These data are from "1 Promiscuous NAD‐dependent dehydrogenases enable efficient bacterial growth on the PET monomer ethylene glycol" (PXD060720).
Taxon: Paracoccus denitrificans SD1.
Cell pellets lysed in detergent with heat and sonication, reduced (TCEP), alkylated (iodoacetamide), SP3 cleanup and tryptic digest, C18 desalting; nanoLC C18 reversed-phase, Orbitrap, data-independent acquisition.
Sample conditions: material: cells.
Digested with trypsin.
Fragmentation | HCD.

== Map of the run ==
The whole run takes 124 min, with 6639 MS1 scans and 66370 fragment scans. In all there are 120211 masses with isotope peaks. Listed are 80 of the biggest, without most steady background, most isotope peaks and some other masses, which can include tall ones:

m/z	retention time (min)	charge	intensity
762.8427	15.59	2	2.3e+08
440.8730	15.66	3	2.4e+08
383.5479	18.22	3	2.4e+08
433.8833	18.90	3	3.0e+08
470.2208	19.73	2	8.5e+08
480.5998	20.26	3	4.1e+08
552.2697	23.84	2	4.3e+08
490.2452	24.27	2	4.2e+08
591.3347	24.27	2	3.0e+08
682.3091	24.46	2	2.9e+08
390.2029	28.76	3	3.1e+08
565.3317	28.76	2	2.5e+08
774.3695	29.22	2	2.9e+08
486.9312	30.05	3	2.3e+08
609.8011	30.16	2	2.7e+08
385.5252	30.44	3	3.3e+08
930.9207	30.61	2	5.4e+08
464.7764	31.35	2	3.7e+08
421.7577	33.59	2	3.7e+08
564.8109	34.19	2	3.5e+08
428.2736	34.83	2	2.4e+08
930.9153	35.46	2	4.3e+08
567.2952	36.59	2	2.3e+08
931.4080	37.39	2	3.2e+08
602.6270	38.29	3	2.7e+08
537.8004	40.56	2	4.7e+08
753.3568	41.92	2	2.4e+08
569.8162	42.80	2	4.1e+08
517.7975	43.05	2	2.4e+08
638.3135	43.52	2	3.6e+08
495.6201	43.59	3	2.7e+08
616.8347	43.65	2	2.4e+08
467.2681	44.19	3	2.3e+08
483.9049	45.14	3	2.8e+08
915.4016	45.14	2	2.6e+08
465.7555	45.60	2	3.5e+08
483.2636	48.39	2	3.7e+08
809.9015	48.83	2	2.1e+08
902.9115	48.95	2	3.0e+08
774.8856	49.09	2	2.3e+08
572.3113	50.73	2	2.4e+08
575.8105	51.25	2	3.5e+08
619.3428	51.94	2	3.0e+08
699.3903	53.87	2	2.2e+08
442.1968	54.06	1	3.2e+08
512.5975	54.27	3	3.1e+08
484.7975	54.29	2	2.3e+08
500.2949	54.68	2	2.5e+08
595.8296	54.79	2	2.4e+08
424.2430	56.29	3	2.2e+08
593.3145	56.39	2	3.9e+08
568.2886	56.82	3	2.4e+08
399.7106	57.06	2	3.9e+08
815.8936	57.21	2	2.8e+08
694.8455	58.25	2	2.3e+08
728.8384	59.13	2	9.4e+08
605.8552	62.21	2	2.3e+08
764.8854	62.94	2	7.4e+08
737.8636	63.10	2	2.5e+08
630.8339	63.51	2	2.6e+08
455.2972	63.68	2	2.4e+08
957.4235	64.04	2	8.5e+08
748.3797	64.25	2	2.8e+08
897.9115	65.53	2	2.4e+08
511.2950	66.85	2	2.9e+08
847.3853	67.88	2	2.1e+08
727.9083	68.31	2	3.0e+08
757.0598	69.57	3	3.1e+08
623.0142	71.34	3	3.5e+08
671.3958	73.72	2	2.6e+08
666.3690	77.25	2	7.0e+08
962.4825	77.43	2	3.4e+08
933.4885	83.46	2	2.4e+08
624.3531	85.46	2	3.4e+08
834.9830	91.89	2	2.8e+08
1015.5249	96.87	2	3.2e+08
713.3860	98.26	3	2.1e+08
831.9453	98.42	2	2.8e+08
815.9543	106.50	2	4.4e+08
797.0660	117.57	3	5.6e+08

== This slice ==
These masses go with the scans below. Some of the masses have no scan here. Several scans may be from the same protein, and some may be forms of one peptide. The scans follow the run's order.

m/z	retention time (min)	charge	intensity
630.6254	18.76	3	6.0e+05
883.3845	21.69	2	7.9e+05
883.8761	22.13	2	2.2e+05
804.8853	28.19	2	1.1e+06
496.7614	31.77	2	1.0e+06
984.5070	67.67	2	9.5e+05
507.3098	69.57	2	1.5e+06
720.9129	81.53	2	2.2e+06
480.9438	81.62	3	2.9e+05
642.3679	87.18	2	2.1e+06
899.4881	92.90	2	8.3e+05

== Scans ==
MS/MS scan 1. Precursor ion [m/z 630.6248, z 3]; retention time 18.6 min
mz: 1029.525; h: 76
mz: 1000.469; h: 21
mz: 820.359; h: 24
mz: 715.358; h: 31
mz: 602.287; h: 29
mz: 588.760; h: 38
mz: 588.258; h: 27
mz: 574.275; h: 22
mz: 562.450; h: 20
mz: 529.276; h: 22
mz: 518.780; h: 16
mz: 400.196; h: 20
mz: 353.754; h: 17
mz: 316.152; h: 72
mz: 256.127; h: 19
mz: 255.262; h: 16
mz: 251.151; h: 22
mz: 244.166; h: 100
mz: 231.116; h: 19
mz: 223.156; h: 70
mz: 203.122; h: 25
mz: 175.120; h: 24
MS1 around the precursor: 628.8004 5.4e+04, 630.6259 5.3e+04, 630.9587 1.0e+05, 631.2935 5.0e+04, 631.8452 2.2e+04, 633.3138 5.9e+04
Sequence: HIADHGPASSSDLGGDEPK 90%
Protein: Winged helix-turn-helix domain-containing protein (Pden_0292, A1AYR2)
Explained peaks: 244.166 y2 | 715.358 y7 | 820.359 y17++ | 251.151 b2 | 574.275 b5 | 316.152 b6++ | 400.196 b8++ | 588.258 b12++ | 223.156 a2 | 588.760 b12++ iso1

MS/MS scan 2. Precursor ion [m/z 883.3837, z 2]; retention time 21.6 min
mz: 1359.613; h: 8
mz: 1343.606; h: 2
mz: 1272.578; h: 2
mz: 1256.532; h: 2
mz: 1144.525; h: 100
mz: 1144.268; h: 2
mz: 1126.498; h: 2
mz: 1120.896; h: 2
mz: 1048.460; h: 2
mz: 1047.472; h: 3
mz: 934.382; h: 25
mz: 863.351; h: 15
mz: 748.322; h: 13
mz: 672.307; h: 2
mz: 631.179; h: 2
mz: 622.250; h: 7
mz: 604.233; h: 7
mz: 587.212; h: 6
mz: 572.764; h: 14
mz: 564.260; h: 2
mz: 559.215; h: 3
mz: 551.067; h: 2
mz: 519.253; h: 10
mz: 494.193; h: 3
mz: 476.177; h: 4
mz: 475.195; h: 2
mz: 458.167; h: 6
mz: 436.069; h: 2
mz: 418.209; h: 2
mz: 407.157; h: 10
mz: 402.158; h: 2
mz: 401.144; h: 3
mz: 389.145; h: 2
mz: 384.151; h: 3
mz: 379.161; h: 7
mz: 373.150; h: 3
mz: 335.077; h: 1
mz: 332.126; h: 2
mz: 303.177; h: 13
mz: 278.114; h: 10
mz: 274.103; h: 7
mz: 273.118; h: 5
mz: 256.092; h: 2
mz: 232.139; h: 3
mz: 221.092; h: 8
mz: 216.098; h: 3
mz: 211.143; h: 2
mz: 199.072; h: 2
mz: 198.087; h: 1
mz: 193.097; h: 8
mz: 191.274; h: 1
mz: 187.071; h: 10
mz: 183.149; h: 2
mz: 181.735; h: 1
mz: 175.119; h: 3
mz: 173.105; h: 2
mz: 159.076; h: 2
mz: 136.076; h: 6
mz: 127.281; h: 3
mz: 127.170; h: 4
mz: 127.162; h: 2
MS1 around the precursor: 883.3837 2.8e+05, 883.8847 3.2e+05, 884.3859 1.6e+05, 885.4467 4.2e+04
Sequence: GYGESQPIADNDTDAGR 99%
Protein: OmpA/MotB domain protein (Pden_0626, A1AZP4)
Explained peaks: 175.119 y1 | 232.139 y2 | 303.177 y3 | 418.209 y4 | 519.253 y5 | 748.322 y7 | 863.351 y8 | 934.382 y9 | 1047.472 y10 | 1144.525 y11 | 572.764 y11++ | 1272.578 y12 | 1359.613 y13 | 221.092 b2 | 278.114 b3 | 407.157 b4 | 494.193 b5 | 622.250 b6 | 389.145 b4-H2O | 476.177 b5-H2O | 604.233 b6-H2O | 193.097 a2 | 379.161 a4 | 159.076 int. GE-CO | 183.149 int. PI-CO | 187.071 int. GE | 198.087 int. SQ-H2O | 211.143 int. PI | 216.098 int. SQ | 256.092 int. GES-H2O | 274.103 int. GES | 136.076 immonium Y

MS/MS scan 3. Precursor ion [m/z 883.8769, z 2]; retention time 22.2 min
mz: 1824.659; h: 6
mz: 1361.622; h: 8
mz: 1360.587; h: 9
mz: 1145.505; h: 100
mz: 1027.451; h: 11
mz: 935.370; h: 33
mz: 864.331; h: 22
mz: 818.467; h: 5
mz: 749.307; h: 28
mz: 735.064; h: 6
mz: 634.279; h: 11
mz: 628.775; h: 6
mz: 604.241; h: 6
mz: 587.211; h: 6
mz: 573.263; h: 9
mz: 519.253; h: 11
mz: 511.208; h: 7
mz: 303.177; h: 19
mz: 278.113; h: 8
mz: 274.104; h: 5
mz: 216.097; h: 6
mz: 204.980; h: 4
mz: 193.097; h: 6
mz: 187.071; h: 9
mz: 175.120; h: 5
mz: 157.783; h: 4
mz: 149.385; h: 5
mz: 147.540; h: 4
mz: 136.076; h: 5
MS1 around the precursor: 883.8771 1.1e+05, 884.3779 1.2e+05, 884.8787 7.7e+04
Relative to scan 2, this peptide measures about 0.99 Da heavier. The peaks in common include scan 2's b3, y1, y3 and y5. Moved by the same mass, divided by the ion's charge: that scan's y7 to 749.307, y8 to 864.331, y9 to 935.370, y11 to 1145.505, y11++ to 573.263.
Sequence: GYGESQPIADN(deam)DTDAGR 99%
Protein: OmpA/MotB domain protein (Pden_0626, A1AZP4)
Explained peaks: 175.120 y1 | 303.177 y3 | 519.253 y5 | 634.279 y6 | 749.307 y7 | 864.331 y8 | 935.370 y9 | 1145.505 y11 | 573.263 y11++ | 1360.587 y13 | 278.113 b3 | 628.775 y12-NH3++ | 604.241 b6-H2O | 193.097 a2 | 187.071 int. GE | 216.097 int. SQ | 274.104 int. GES | 136.076 immonium Y

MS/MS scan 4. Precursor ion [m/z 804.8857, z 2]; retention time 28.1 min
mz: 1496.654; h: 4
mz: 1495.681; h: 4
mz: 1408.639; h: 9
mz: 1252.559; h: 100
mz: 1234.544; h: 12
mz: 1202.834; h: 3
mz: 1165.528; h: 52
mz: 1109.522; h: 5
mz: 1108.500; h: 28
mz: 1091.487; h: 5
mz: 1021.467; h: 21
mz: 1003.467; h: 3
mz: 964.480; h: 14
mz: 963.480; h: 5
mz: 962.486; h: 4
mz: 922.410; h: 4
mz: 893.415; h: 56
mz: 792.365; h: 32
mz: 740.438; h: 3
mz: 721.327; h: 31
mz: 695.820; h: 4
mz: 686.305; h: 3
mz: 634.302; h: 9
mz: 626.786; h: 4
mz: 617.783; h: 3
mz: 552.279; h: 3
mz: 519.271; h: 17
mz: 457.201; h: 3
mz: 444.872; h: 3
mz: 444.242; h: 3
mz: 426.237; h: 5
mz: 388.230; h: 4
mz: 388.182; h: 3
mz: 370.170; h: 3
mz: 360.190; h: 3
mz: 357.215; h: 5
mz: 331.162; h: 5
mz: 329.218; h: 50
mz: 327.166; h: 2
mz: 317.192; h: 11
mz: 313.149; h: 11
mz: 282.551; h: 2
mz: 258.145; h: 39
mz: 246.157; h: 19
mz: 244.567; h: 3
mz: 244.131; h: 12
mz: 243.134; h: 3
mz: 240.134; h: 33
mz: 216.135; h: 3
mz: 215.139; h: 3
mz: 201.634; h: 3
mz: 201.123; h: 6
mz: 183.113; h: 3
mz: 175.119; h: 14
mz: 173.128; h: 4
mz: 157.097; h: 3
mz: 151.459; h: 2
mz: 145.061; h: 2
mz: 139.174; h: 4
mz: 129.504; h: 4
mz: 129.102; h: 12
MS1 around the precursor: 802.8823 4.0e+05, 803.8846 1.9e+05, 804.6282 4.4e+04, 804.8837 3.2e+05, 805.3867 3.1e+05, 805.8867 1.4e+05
Sequence: ISGVSGSQTASDMAAAR 99%
Protein: OmpA/MotB domain protein (Pden_0626, A1AZP4)
Explained peaks: 175.119 y1 | 246.157 y2 | 317.192 y3 | 388.230 y4 | 519.271 y5 | 634.302 y6 | 721.327 y7 | 792.365 y8 | 893.415 y9 | 1021.467 y10 | 1108.500 y11 | 1165.528 y12 | 1252.559 y13 | 626.786 y13++ | 1408.639 y15 | 1495.681 y16 | 201.123 b2 | 258.145 b3 | 357.215 b4 | 444.242 b5 | 1003.467 y10-H2O | 1091.487 y11-NH3 | 1234.544 y13-H2O | 617.783 y13-H2O++ | 695.820 y15-H2O++ | 183.113 b2-H2O | 240.134 b3-H2O | 426.237 b5-H2O | 173.128 a2 | 329.218 a4 | 129.102 int. GV-CO | 145.061 int. SG | 157.097 int. GV | 244.131 int. SGV | 331.162 int. SGVS | 388.182 int. SQTA

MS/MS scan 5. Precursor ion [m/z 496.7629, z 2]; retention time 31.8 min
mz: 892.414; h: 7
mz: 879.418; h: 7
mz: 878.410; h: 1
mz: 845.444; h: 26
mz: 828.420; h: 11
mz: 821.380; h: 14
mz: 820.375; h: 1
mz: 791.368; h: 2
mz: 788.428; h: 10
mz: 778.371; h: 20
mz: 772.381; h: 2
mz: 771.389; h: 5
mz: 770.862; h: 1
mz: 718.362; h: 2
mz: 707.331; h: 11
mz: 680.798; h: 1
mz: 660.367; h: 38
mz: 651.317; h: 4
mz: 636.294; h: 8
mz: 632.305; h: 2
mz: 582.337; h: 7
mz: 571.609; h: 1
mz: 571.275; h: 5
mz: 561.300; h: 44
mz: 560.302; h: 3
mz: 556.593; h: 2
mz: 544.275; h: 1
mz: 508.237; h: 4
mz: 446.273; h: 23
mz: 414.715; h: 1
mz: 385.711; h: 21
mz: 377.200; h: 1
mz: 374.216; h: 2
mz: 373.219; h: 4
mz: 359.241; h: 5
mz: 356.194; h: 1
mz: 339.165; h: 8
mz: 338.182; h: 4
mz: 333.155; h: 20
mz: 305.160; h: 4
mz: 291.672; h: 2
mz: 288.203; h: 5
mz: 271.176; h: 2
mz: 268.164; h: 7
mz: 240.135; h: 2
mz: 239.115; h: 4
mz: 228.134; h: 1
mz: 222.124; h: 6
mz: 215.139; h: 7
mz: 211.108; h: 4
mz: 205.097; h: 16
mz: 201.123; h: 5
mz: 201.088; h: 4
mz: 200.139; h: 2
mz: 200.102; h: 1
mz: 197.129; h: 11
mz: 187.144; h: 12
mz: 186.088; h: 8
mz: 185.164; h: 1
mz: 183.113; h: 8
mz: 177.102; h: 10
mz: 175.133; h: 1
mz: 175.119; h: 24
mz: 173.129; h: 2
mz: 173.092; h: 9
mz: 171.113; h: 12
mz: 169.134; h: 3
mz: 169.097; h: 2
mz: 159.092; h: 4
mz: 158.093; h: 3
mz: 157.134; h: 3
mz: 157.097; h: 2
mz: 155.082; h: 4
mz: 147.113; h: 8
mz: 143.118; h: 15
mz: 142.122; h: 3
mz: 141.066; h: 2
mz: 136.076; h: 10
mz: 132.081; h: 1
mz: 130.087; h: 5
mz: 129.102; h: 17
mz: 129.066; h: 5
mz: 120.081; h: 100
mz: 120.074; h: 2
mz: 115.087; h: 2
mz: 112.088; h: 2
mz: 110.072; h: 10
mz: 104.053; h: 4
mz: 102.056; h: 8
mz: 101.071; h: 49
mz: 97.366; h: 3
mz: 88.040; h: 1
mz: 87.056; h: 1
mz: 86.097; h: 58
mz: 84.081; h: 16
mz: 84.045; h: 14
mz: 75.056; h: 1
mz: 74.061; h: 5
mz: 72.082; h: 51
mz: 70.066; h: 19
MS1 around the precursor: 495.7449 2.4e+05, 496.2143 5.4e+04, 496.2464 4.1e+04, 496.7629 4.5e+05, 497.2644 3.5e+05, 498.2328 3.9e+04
Sequence: FGQVDSALR 99%
Protein: OmpA/MotB domain protein (Pden_0626, A1AZP4)
Explained peaks: 175.119 y1 | 288.203 y2 | 359.241 y3 | 446.273 y4 | 561.300 y5 | 660.367 y6 | 788.428 y7 | 845.444 y8 | 205.097 b2 | 333.155 b3 | 158.093 y1-NH3 | 271.176 y2-NH3 | 544.275 y5-NH3 | 385.711 y7-H2O++ | 828.420 y8-NH3 | 414.715 y8-NH3++ | 177.102 a2 | 305.160 a3 | 186.088 int. GQ | 200.139 int. QV-CO | 228.134 int. QV | 72.082 immonium V | 84.045 immonium Q-NH3 | 86.097 immonium L/I | 88.040 immonium D | 101.071 immonium Q | 112.088 immonium R-NH3 | 120.081 immonium F
Looks chimeric with: LTAAQAMMR (2+, m/z 496.75): 215.139 b2 | 508.237 y4 | 636.294 y5 | 707.331 y6 | 778.371 y7 | 879.418 y8

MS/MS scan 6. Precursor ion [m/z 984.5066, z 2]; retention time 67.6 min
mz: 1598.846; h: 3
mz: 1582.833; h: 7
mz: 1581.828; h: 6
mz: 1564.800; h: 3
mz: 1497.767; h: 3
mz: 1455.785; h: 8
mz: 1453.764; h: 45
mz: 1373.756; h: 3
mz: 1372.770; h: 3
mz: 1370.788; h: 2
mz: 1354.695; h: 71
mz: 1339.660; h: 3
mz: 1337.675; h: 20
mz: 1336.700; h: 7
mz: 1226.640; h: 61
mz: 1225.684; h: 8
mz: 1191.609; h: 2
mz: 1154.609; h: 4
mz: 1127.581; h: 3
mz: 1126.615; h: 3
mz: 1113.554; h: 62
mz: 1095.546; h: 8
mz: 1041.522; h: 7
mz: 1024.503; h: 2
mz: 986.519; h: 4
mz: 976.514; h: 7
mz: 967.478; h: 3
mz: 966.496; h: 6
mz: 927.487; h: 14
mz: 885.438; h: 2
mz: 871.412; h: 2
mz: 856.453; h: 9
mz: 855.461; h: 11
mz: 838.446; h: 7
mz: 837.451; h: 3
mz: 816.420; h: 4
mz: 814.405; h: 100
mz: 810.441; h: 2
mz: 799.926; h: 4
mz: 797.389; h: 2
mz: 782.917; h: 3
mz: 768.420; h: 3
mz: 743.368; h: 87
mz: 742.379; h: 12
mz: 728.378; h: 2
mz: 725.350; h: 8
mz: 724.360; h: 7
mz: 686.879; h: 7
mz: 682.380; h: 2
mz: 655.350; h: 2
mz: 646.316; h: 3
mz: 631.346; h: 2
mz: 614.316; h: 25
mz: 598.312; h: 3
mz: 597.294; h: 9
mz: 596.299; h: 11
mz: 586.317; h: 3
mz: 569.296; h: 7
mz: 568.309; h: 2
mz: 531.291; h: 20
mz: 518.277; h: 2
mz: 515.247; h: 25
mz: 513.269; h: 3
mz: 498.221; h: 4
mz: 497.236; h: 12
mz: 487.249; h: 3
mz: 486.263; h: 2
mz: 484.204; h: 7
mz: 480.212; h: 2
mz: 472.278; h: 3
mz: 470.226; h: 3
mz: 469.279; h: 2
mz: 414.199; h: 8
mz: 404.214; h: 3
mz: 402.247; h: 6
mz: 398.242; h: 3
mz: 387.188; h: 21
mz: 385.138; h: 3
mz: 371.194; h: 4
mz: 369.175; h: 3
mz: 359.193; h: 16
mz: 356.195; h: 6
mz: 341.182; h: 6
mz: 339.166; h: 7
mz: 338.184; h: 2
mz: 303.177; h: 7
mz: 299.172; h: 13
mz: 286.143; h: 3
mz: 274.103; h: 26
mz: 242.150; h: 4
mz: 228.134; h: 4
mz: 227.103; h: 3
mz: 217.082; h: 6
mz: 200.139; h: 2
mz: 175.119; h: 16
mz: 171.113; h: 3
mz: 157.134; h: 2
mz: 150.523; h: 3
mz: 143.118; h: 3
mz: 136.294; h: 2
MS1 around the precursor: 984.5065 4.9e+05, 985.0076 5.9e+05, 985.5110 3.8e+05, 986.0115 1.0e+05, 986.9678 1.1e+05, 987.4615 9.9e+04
Sequence: TDGLQVQLEGIAPDEVQR 99%
Protein: OmpA/MotB domain protein (Pden_0626, A1AZP4)
Explained peaks: 175.119 y1 | 303.177 y2 | 402.247 y3 | 531.291 y4 | 646.316 y5 | 743.368 y6 | 814.405 y7 | 927.487 y8 | 1113.554 y10 | 1226.640 y11 | 1354.695 y12 | 1453.764 y13 | 1581.828 y14 | 217.082 b2 | 274.103 b3 | 387.188 b4 | 515.247 b5 | 614.316 b6 | 742.379 b7 | 855.461 b8 | 1041.522 b10 | 1154.609 b11 | 1095.546 y10-H2O | 1337.675 y12-NH3 | 1564.800 y14-NH3 | 369.175 b4-H2O | 497.236 b5-H2O | 498.221 b5-NH3 | 596.299 b6-H2O | 597.294 b6-NH3 | 724.360 b7-H2O | 725.350 b7-NH3 | 837.451 b8-H2O | 966.496 b9-H2O | 967.478 b9-NH3 | 1024.503 b10-NH3 | 359.193 a4 | 487.249 a5 | 586.317 a6 | 1126.615 a11 | 143.118 int. GL-CO | 171.113 int. GL | 200.139 int. QV-CO | 228.134 int. QV | 242.150 int. LQ | 299.172 int. GLQ | 356.195 int. QVQ | 371.194 int. QLE | 398.242 int. GLQV | 414.199 int. DGLQ | 469.279 int. LQVQ | 1582.833 y14 iso1

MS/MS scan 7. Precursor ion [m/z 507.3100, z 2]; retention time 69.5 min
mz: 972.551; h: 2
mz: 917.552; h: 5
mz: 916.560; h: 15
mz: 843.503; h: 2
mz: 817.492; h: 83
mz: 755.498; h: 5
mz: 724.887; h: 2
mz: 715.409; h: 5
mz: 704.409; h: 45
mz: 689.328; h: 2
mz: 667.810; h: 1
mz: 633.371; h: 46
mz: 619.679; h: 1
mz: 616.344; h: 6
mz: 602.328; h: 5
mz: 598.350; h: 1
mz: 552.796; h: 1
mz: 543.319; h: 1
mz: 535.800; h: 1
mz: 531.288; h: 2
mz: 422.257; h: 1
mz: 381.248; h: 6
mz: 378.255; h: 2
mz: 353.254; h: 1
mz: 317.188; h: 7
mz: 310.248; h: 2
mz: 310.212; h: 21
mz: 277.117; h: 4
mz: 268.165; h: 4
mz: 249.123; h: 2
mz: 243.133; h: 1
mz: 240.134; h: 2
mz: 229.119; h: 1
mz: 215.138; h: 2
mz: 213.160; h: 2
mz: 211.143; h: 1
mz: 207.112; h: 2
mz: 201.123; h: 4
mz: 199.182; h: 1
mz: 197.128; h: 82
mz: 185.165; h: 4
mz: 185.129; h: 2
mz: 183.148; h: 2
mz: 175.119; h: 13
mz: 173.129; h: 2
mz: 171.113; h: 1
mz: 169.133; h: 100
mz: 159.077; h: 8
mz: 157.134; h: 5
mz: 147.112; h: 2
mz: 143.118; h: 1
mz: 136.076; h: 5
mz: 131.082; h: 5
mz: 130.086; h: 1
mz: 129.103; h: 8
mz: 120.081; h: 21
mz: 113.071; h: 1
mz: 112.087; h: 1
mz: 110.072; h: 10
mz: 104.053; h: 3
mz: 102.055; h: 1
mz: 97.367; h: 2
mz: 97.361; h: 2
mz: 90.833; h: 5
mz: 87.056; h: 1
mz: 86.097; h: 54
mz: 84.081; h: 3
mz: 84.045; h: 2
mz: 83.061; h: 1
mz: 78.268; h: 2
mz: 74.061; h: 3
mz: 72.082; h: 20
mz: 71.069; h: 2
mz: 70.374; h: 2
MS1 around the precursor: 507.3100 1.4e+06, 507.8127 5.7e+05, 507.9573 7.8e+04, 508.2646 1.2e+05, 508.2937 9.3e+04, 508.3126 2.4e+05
Sequence: PVIAPFTLR 98%
Protein: OmpA/MotB domain protein (Pden_0626, A1AZP4)
Explained peaks: 175.119 y1 | 633.371 y5 | 317.188 y5++ | 704.409 y6 | 817.492 y7 | 916.560 y8 | 197.128 b2 | 310.212 b3 | 381.248 b4 | 616.344 y5-NH3 | 169.133 a2 | 353.254 a4 | 157.134 int. IA-CO | 185.129 int. IA | 185.165 int. VI-CO | 213.160 int. VI | 215.138 int. TL | 249.123 int. FT | 72.082 immonium V | 74.061 immonium T | 86.097 immonium L/I | 112.087 immonium R-NH3 | 120.081 immonium F

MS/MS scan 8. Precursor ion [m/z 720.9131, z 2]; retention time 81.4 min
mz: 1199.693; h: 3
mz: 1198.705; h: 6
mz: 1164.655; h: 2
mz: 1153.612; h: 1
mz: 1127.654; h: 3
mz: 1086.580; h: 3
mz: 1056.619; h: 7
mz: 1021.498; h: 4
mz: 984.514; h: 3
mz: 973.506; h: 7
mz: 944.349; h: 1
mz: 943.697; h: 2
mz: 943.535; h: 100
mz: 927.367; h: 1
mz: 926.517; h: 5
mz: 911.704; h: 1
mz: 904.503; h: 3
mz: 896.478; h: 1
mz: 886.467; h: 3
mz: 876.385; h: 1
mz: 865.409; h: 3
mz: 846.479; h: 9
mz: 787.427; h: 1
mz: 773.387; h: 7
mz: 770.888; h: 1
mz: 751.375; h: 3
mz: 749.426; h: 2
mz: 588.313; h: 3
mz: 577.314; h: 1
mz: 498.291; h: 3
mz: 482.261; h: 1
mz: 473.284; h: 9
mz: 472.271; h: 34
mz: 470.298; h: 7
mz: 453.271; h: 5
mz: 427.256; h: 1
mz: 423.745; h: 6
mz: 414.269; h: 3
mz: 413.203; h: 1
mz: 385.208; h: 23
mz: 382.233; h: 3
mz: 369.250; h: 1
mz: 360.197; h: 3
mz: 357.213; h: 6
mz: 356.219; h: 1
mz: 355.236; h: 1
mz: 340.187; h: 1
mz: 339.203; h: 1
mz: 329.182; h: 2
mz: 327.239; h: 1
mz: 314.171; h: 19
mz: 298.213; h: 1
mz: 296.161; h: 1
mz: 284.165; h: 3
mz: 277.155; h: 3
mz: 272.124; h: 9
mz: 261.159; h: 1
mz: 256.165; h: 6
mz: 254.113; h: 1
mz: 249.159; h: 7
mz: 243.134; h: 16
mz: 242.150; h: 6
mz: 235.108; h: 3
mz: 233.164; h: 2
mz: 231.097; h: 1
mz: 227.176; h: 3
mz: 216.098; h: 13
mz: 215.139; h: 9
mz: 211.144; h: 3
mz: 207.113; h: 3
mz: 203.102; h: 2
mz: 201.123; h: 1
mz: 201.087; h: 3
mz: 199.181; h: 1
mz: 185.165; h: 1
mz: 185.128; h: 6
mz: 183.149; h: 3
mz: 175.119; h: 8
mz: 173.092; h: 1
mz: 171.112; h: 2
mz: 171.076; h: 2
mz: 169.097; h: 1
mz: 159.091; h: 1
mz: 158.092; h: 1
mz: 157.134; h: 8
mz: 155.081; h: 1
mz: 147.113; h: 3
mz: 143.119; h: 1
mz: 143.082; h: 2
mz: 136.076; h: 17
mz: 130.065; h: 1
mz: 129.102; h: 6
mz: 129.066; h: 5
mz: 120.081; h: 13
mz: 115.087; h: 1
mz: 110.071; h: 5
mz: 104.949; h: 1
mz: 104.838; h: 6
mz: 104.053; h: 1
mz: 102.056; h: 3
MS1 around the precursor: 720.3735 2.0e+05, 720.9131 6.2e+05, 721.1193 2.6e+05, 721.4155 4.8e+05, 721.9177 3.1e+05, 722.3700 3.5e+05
Sequence: LEAALPPAFTLAAR 99%
Protein: OmpA/MotB domain protein (Pden_0626, A1AZP4)
Explained peaks: 175.119 y1 | 749.426 y7 | 846.479 y8 | 423.745 y8++ | 943.535 y9 | 472.271 y9++ | 1056.619 y10 | 1127.654 y11 | 243.134 b2 | 314.171 b3 | 385.208 b4 | 498.291 b5 | 158.092 y1-NH3 | 926.517 y9-NH3 | 296.161 b3-H2O | 215.139 a2 | 357.213 a4 | 470.298 a5 | 115.087 int. AA-CO | 143.082 int. AA | 157.134 int. AL-CO | 169.097 int. PA | 173.092 int. EA-CO | 183.149 int. LP-CO | 185.128 int. AL | 201.087 int. EA | 211.144 int. LP | 254.113 int. EAA-H2O | 256.165 int. AAL | 272.124 int. EAA | 102.056 immonium E | 120.081 immonium F
Looks chimeric with: AGLLLSIGEAAAQAR (2+, m/z 720.91): 129.066 b2 | 242.150 b3 | 355.236 b4 | 773.387 y8 | 886.467 y9 | 973.506 y10

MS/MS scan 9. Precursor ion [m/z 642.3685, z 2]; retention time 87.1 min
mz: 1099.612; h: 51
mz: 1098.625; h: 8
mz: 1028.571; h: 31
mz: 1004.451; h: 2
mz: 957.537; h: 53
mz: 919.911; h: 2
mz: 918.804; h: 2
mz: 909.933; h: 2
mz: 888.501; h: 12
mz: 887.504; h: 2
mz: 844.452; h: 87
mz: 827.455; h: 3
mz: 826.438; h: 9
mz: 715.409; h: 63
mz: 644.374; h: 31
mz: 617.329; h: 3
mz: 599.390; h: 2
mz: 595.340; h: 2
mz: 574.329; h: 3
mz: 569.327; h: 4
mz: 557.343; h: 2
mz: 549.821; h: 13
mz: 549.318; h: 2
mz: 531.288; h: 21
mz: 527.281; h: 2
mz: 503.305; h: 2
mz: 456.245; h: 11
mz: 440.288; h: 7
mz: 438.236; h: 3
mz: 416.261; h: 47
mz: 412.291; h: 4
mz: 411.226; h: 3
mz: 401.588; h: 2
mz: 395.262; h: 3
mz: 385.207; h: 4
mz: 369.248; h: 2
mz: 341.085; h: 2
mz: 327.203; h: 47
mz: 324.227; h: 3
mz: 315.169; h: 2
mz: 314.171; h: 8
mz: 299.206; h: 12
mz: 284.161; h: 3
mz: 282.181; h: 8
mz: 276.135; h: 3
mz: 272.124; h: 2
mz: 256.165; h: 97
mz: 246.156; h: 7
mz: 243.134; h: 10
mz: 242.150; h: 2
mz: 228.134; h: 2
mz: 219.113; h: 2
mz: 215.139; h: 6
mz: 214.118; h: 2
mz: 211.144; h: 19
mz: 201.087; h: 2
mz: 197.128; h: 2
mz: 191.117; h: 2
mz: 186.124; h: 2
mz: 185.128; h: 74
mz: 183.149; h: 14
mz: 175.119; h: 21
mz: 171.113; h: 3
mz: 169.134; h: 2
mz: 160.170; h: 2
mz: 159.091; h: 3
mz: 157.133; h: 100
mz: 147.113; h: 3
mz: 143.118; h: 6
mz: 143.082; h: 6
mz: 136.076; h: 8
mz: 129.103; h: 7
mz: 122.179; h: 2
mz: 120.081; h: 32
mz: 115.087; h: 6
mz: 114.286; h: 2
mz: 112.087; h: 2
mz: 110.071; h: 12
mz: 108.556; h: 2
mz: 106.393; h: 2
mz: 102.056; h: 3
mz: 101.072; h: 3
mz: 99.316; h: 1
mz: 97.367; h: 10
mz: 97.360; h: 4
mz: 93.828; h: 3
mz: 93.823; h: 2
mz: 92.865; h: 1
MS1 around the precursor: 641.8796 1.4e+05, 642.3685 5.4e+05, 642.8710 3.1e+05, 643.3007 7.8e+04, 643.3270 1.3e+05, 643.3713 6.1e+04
Sequence: AIAALEALDGLAR 99%
Protein: OmpA/MotB domain protein (Pden_0626, A1AZP4)
Explained peaks: 175.119 y1 | 246.156 y2 | 416.261 y4 | 531.288 y5 | 644.374 y6 | 715.409 y7 | 844.452 y8 | 957.537 y9 | 1028.571 y10 | 1099.612 y11 | 185.128 b2 | 256.165 b3 | 327.203 b4 | 440.288 b5 | 569.327 b6 | 826.438 y8-H2O | 157.133 a2 | 299.206 a4 | 412.291 a5 | 115.087 int. AA-CO | 143.082 int. AA | 143.118 int. GL-CO | 171.113 int. GL | 201.087 int. EA | 215.139 int. LE-CO | 242.150 int. GLA | 243.134 int. LE | 314.171 int. ALE | 369.248 int. IAAL | 385.207 int. AALE | 102.056 immonium E | 112.087 immonium R-NH3
Looks chimeric with: ALPLAELAQLSR (2+, m/z 641.38): 282.181 b3 | 395.262 b4 | 574.329 y5 | 595.340 b6

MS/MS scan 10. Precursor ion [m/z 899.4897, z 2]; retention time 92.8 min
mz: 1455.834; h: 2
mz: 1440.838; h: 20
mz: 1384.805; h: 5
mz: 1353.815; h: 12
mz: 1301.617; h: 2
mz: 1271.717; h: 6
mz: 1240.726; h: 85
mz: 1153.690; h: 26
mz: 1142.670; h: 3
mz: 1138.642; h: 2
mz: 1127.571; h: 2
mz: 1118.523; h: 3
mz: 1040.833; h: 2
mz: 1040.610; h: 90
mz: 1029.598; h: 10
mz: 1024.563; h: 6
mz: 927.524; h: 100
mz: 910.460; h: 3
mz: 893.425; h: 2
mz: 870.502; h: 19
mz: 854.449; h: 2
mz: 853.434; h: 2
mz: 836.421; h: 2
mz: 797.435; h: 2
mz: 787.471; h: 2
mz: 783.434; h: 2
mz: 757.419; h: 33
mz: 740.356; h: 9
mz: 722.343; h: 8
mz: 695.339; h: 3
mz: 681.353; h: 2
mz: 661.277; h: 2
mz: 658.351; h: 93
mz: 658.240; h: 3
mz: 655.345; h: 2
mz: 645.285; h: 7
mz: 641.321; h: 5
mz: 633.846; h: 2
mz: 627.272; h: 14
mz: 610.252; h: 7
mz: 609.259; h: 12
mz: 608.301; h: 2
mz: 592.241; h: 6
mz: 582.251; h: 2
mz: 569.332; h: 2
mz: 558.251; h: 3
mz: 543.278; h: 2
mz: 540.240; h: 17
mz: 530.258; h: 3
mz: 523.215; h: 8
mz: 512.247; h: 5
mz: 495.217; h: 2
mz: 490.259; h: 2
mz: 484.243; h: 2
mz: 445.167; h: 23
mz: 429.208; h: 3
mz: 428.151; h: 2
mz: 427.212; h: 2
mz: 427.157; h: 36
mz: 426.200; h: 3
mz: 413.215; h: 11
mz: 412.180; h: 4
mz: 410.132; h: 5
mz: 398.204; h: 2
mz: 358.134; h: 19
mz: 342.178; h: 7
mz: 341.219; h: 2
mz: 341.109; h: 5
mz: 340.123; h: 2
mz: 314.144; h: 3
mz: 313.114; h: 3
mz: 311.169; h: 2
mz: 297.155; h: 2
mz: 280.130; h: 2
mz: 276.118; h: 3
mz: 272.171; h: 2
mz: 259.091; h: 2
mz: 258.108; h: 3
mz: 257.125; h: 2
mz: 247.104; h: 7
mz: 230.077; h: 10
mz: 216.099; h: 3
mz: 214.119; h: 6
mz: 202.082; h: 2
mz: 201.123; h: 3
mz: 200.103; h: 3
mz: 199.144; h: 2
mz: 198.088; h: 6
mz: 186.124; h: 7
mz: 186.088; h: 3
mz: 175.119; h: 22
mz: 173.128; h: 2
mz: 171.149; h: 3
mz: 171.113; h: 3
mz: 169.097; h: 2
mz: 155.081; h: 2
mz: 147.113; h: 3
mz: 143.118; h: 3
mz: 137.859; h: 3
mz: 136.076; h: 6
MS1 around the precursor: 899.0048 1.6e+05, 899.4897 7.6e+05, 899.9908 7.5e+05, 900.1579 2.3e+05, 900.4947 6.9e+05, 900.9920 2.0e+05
Sequence: NDQSISIIGLVPASLDR 99%
Protein: OmpA/MotB domain protein (Pden_0626, A1AZP4)
Explained peaks: 175.119 y1 | 490.259 y4 | 658.351 y6 | 757.419 y7 | 870.502 y8 | 927.524 y9 | 1040.610 y10 | 1153.690 y11 | 1240.726 y12 | 1353.815 y13 | 1440.838 y14 | 230.077 b2 | 358.134 b3 | 445.167 b4 | 558.251 b5 | 645.285 b6 | 641.321 y6-NH3 | 340.123 b3-H2O | 341.109 b3-NH3 | 427.157 b4-H2O | 540.240 b5-H2O | 627.272 b6-H2O | 740.356 b7-H2O | 853.434 b8-H2O | 910.460 b9-H2O | 202.082 a2 | 530.258 a5 | 143.118 int. IG-CO | 169.097 int. PA | 171.113 int. IG | 173.128 int. SI-CO | 198.088 int. QS-H2O | 201.123 int. SI | 216.099 int. QS | 484.243 int. PASLD

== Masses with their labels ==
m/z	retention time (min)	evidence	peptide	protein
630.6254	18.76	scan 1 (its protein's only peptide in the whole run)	HIADHGPASSSDLGGDEPK	Winged helix-turn-helix domain-containing protein (A1AYR2) (rests on one peptide)
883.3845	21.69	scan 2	GYGESQPIADNDTDAGR	OmpA/MotB domain protein (A1AZP4)
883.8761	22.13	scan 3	GYGESQPIADN(deam)DTDAGR	OmpA/MotB domain protein (A1AZP4)
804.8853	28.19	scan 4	ISGVSGSQTASDMAAAR	OmpA/MotB domain protein (A1AZP4)
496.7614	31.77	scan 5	FGQVDSALR	OmpA/MotB domain protein (A1AZP4)
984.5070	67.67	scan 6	TDGLQVQLEGIAPDEVQR	OmpA/MotB domain protein (A1AZP4)
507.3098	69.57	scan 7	PVIAPFTLR	OmpA/MotB domain protein (A1AZP4)
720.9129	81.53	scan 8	LEAALPPAFTLAAR	OmpA/MotB domain protein (A1AZP4)
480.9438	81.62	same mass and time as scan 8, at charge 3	LEAALPPAFTLAAR	OmpA/MotB domain protein (A1AZP4)
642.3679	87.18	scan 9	AIAALEALDGLAR	OmpA/MotB domain protein (A1AZP4)
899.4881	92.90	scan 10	NDQSISIIGLVPASLDR	OmpA/MotB domain protein (A1AZP4)

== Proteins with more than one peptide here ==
- Scans 2, 3, 4, 5, 6, 7, 8, 9 and 10: 8 peptides of OmpA/MotB domain protein (Pden_0626, A1AZP4). These scans cover residues 73-90, 130-146, 241-249, 345-358, 404-412, 425-437, 449-465 and 587-603 of its 768 residues.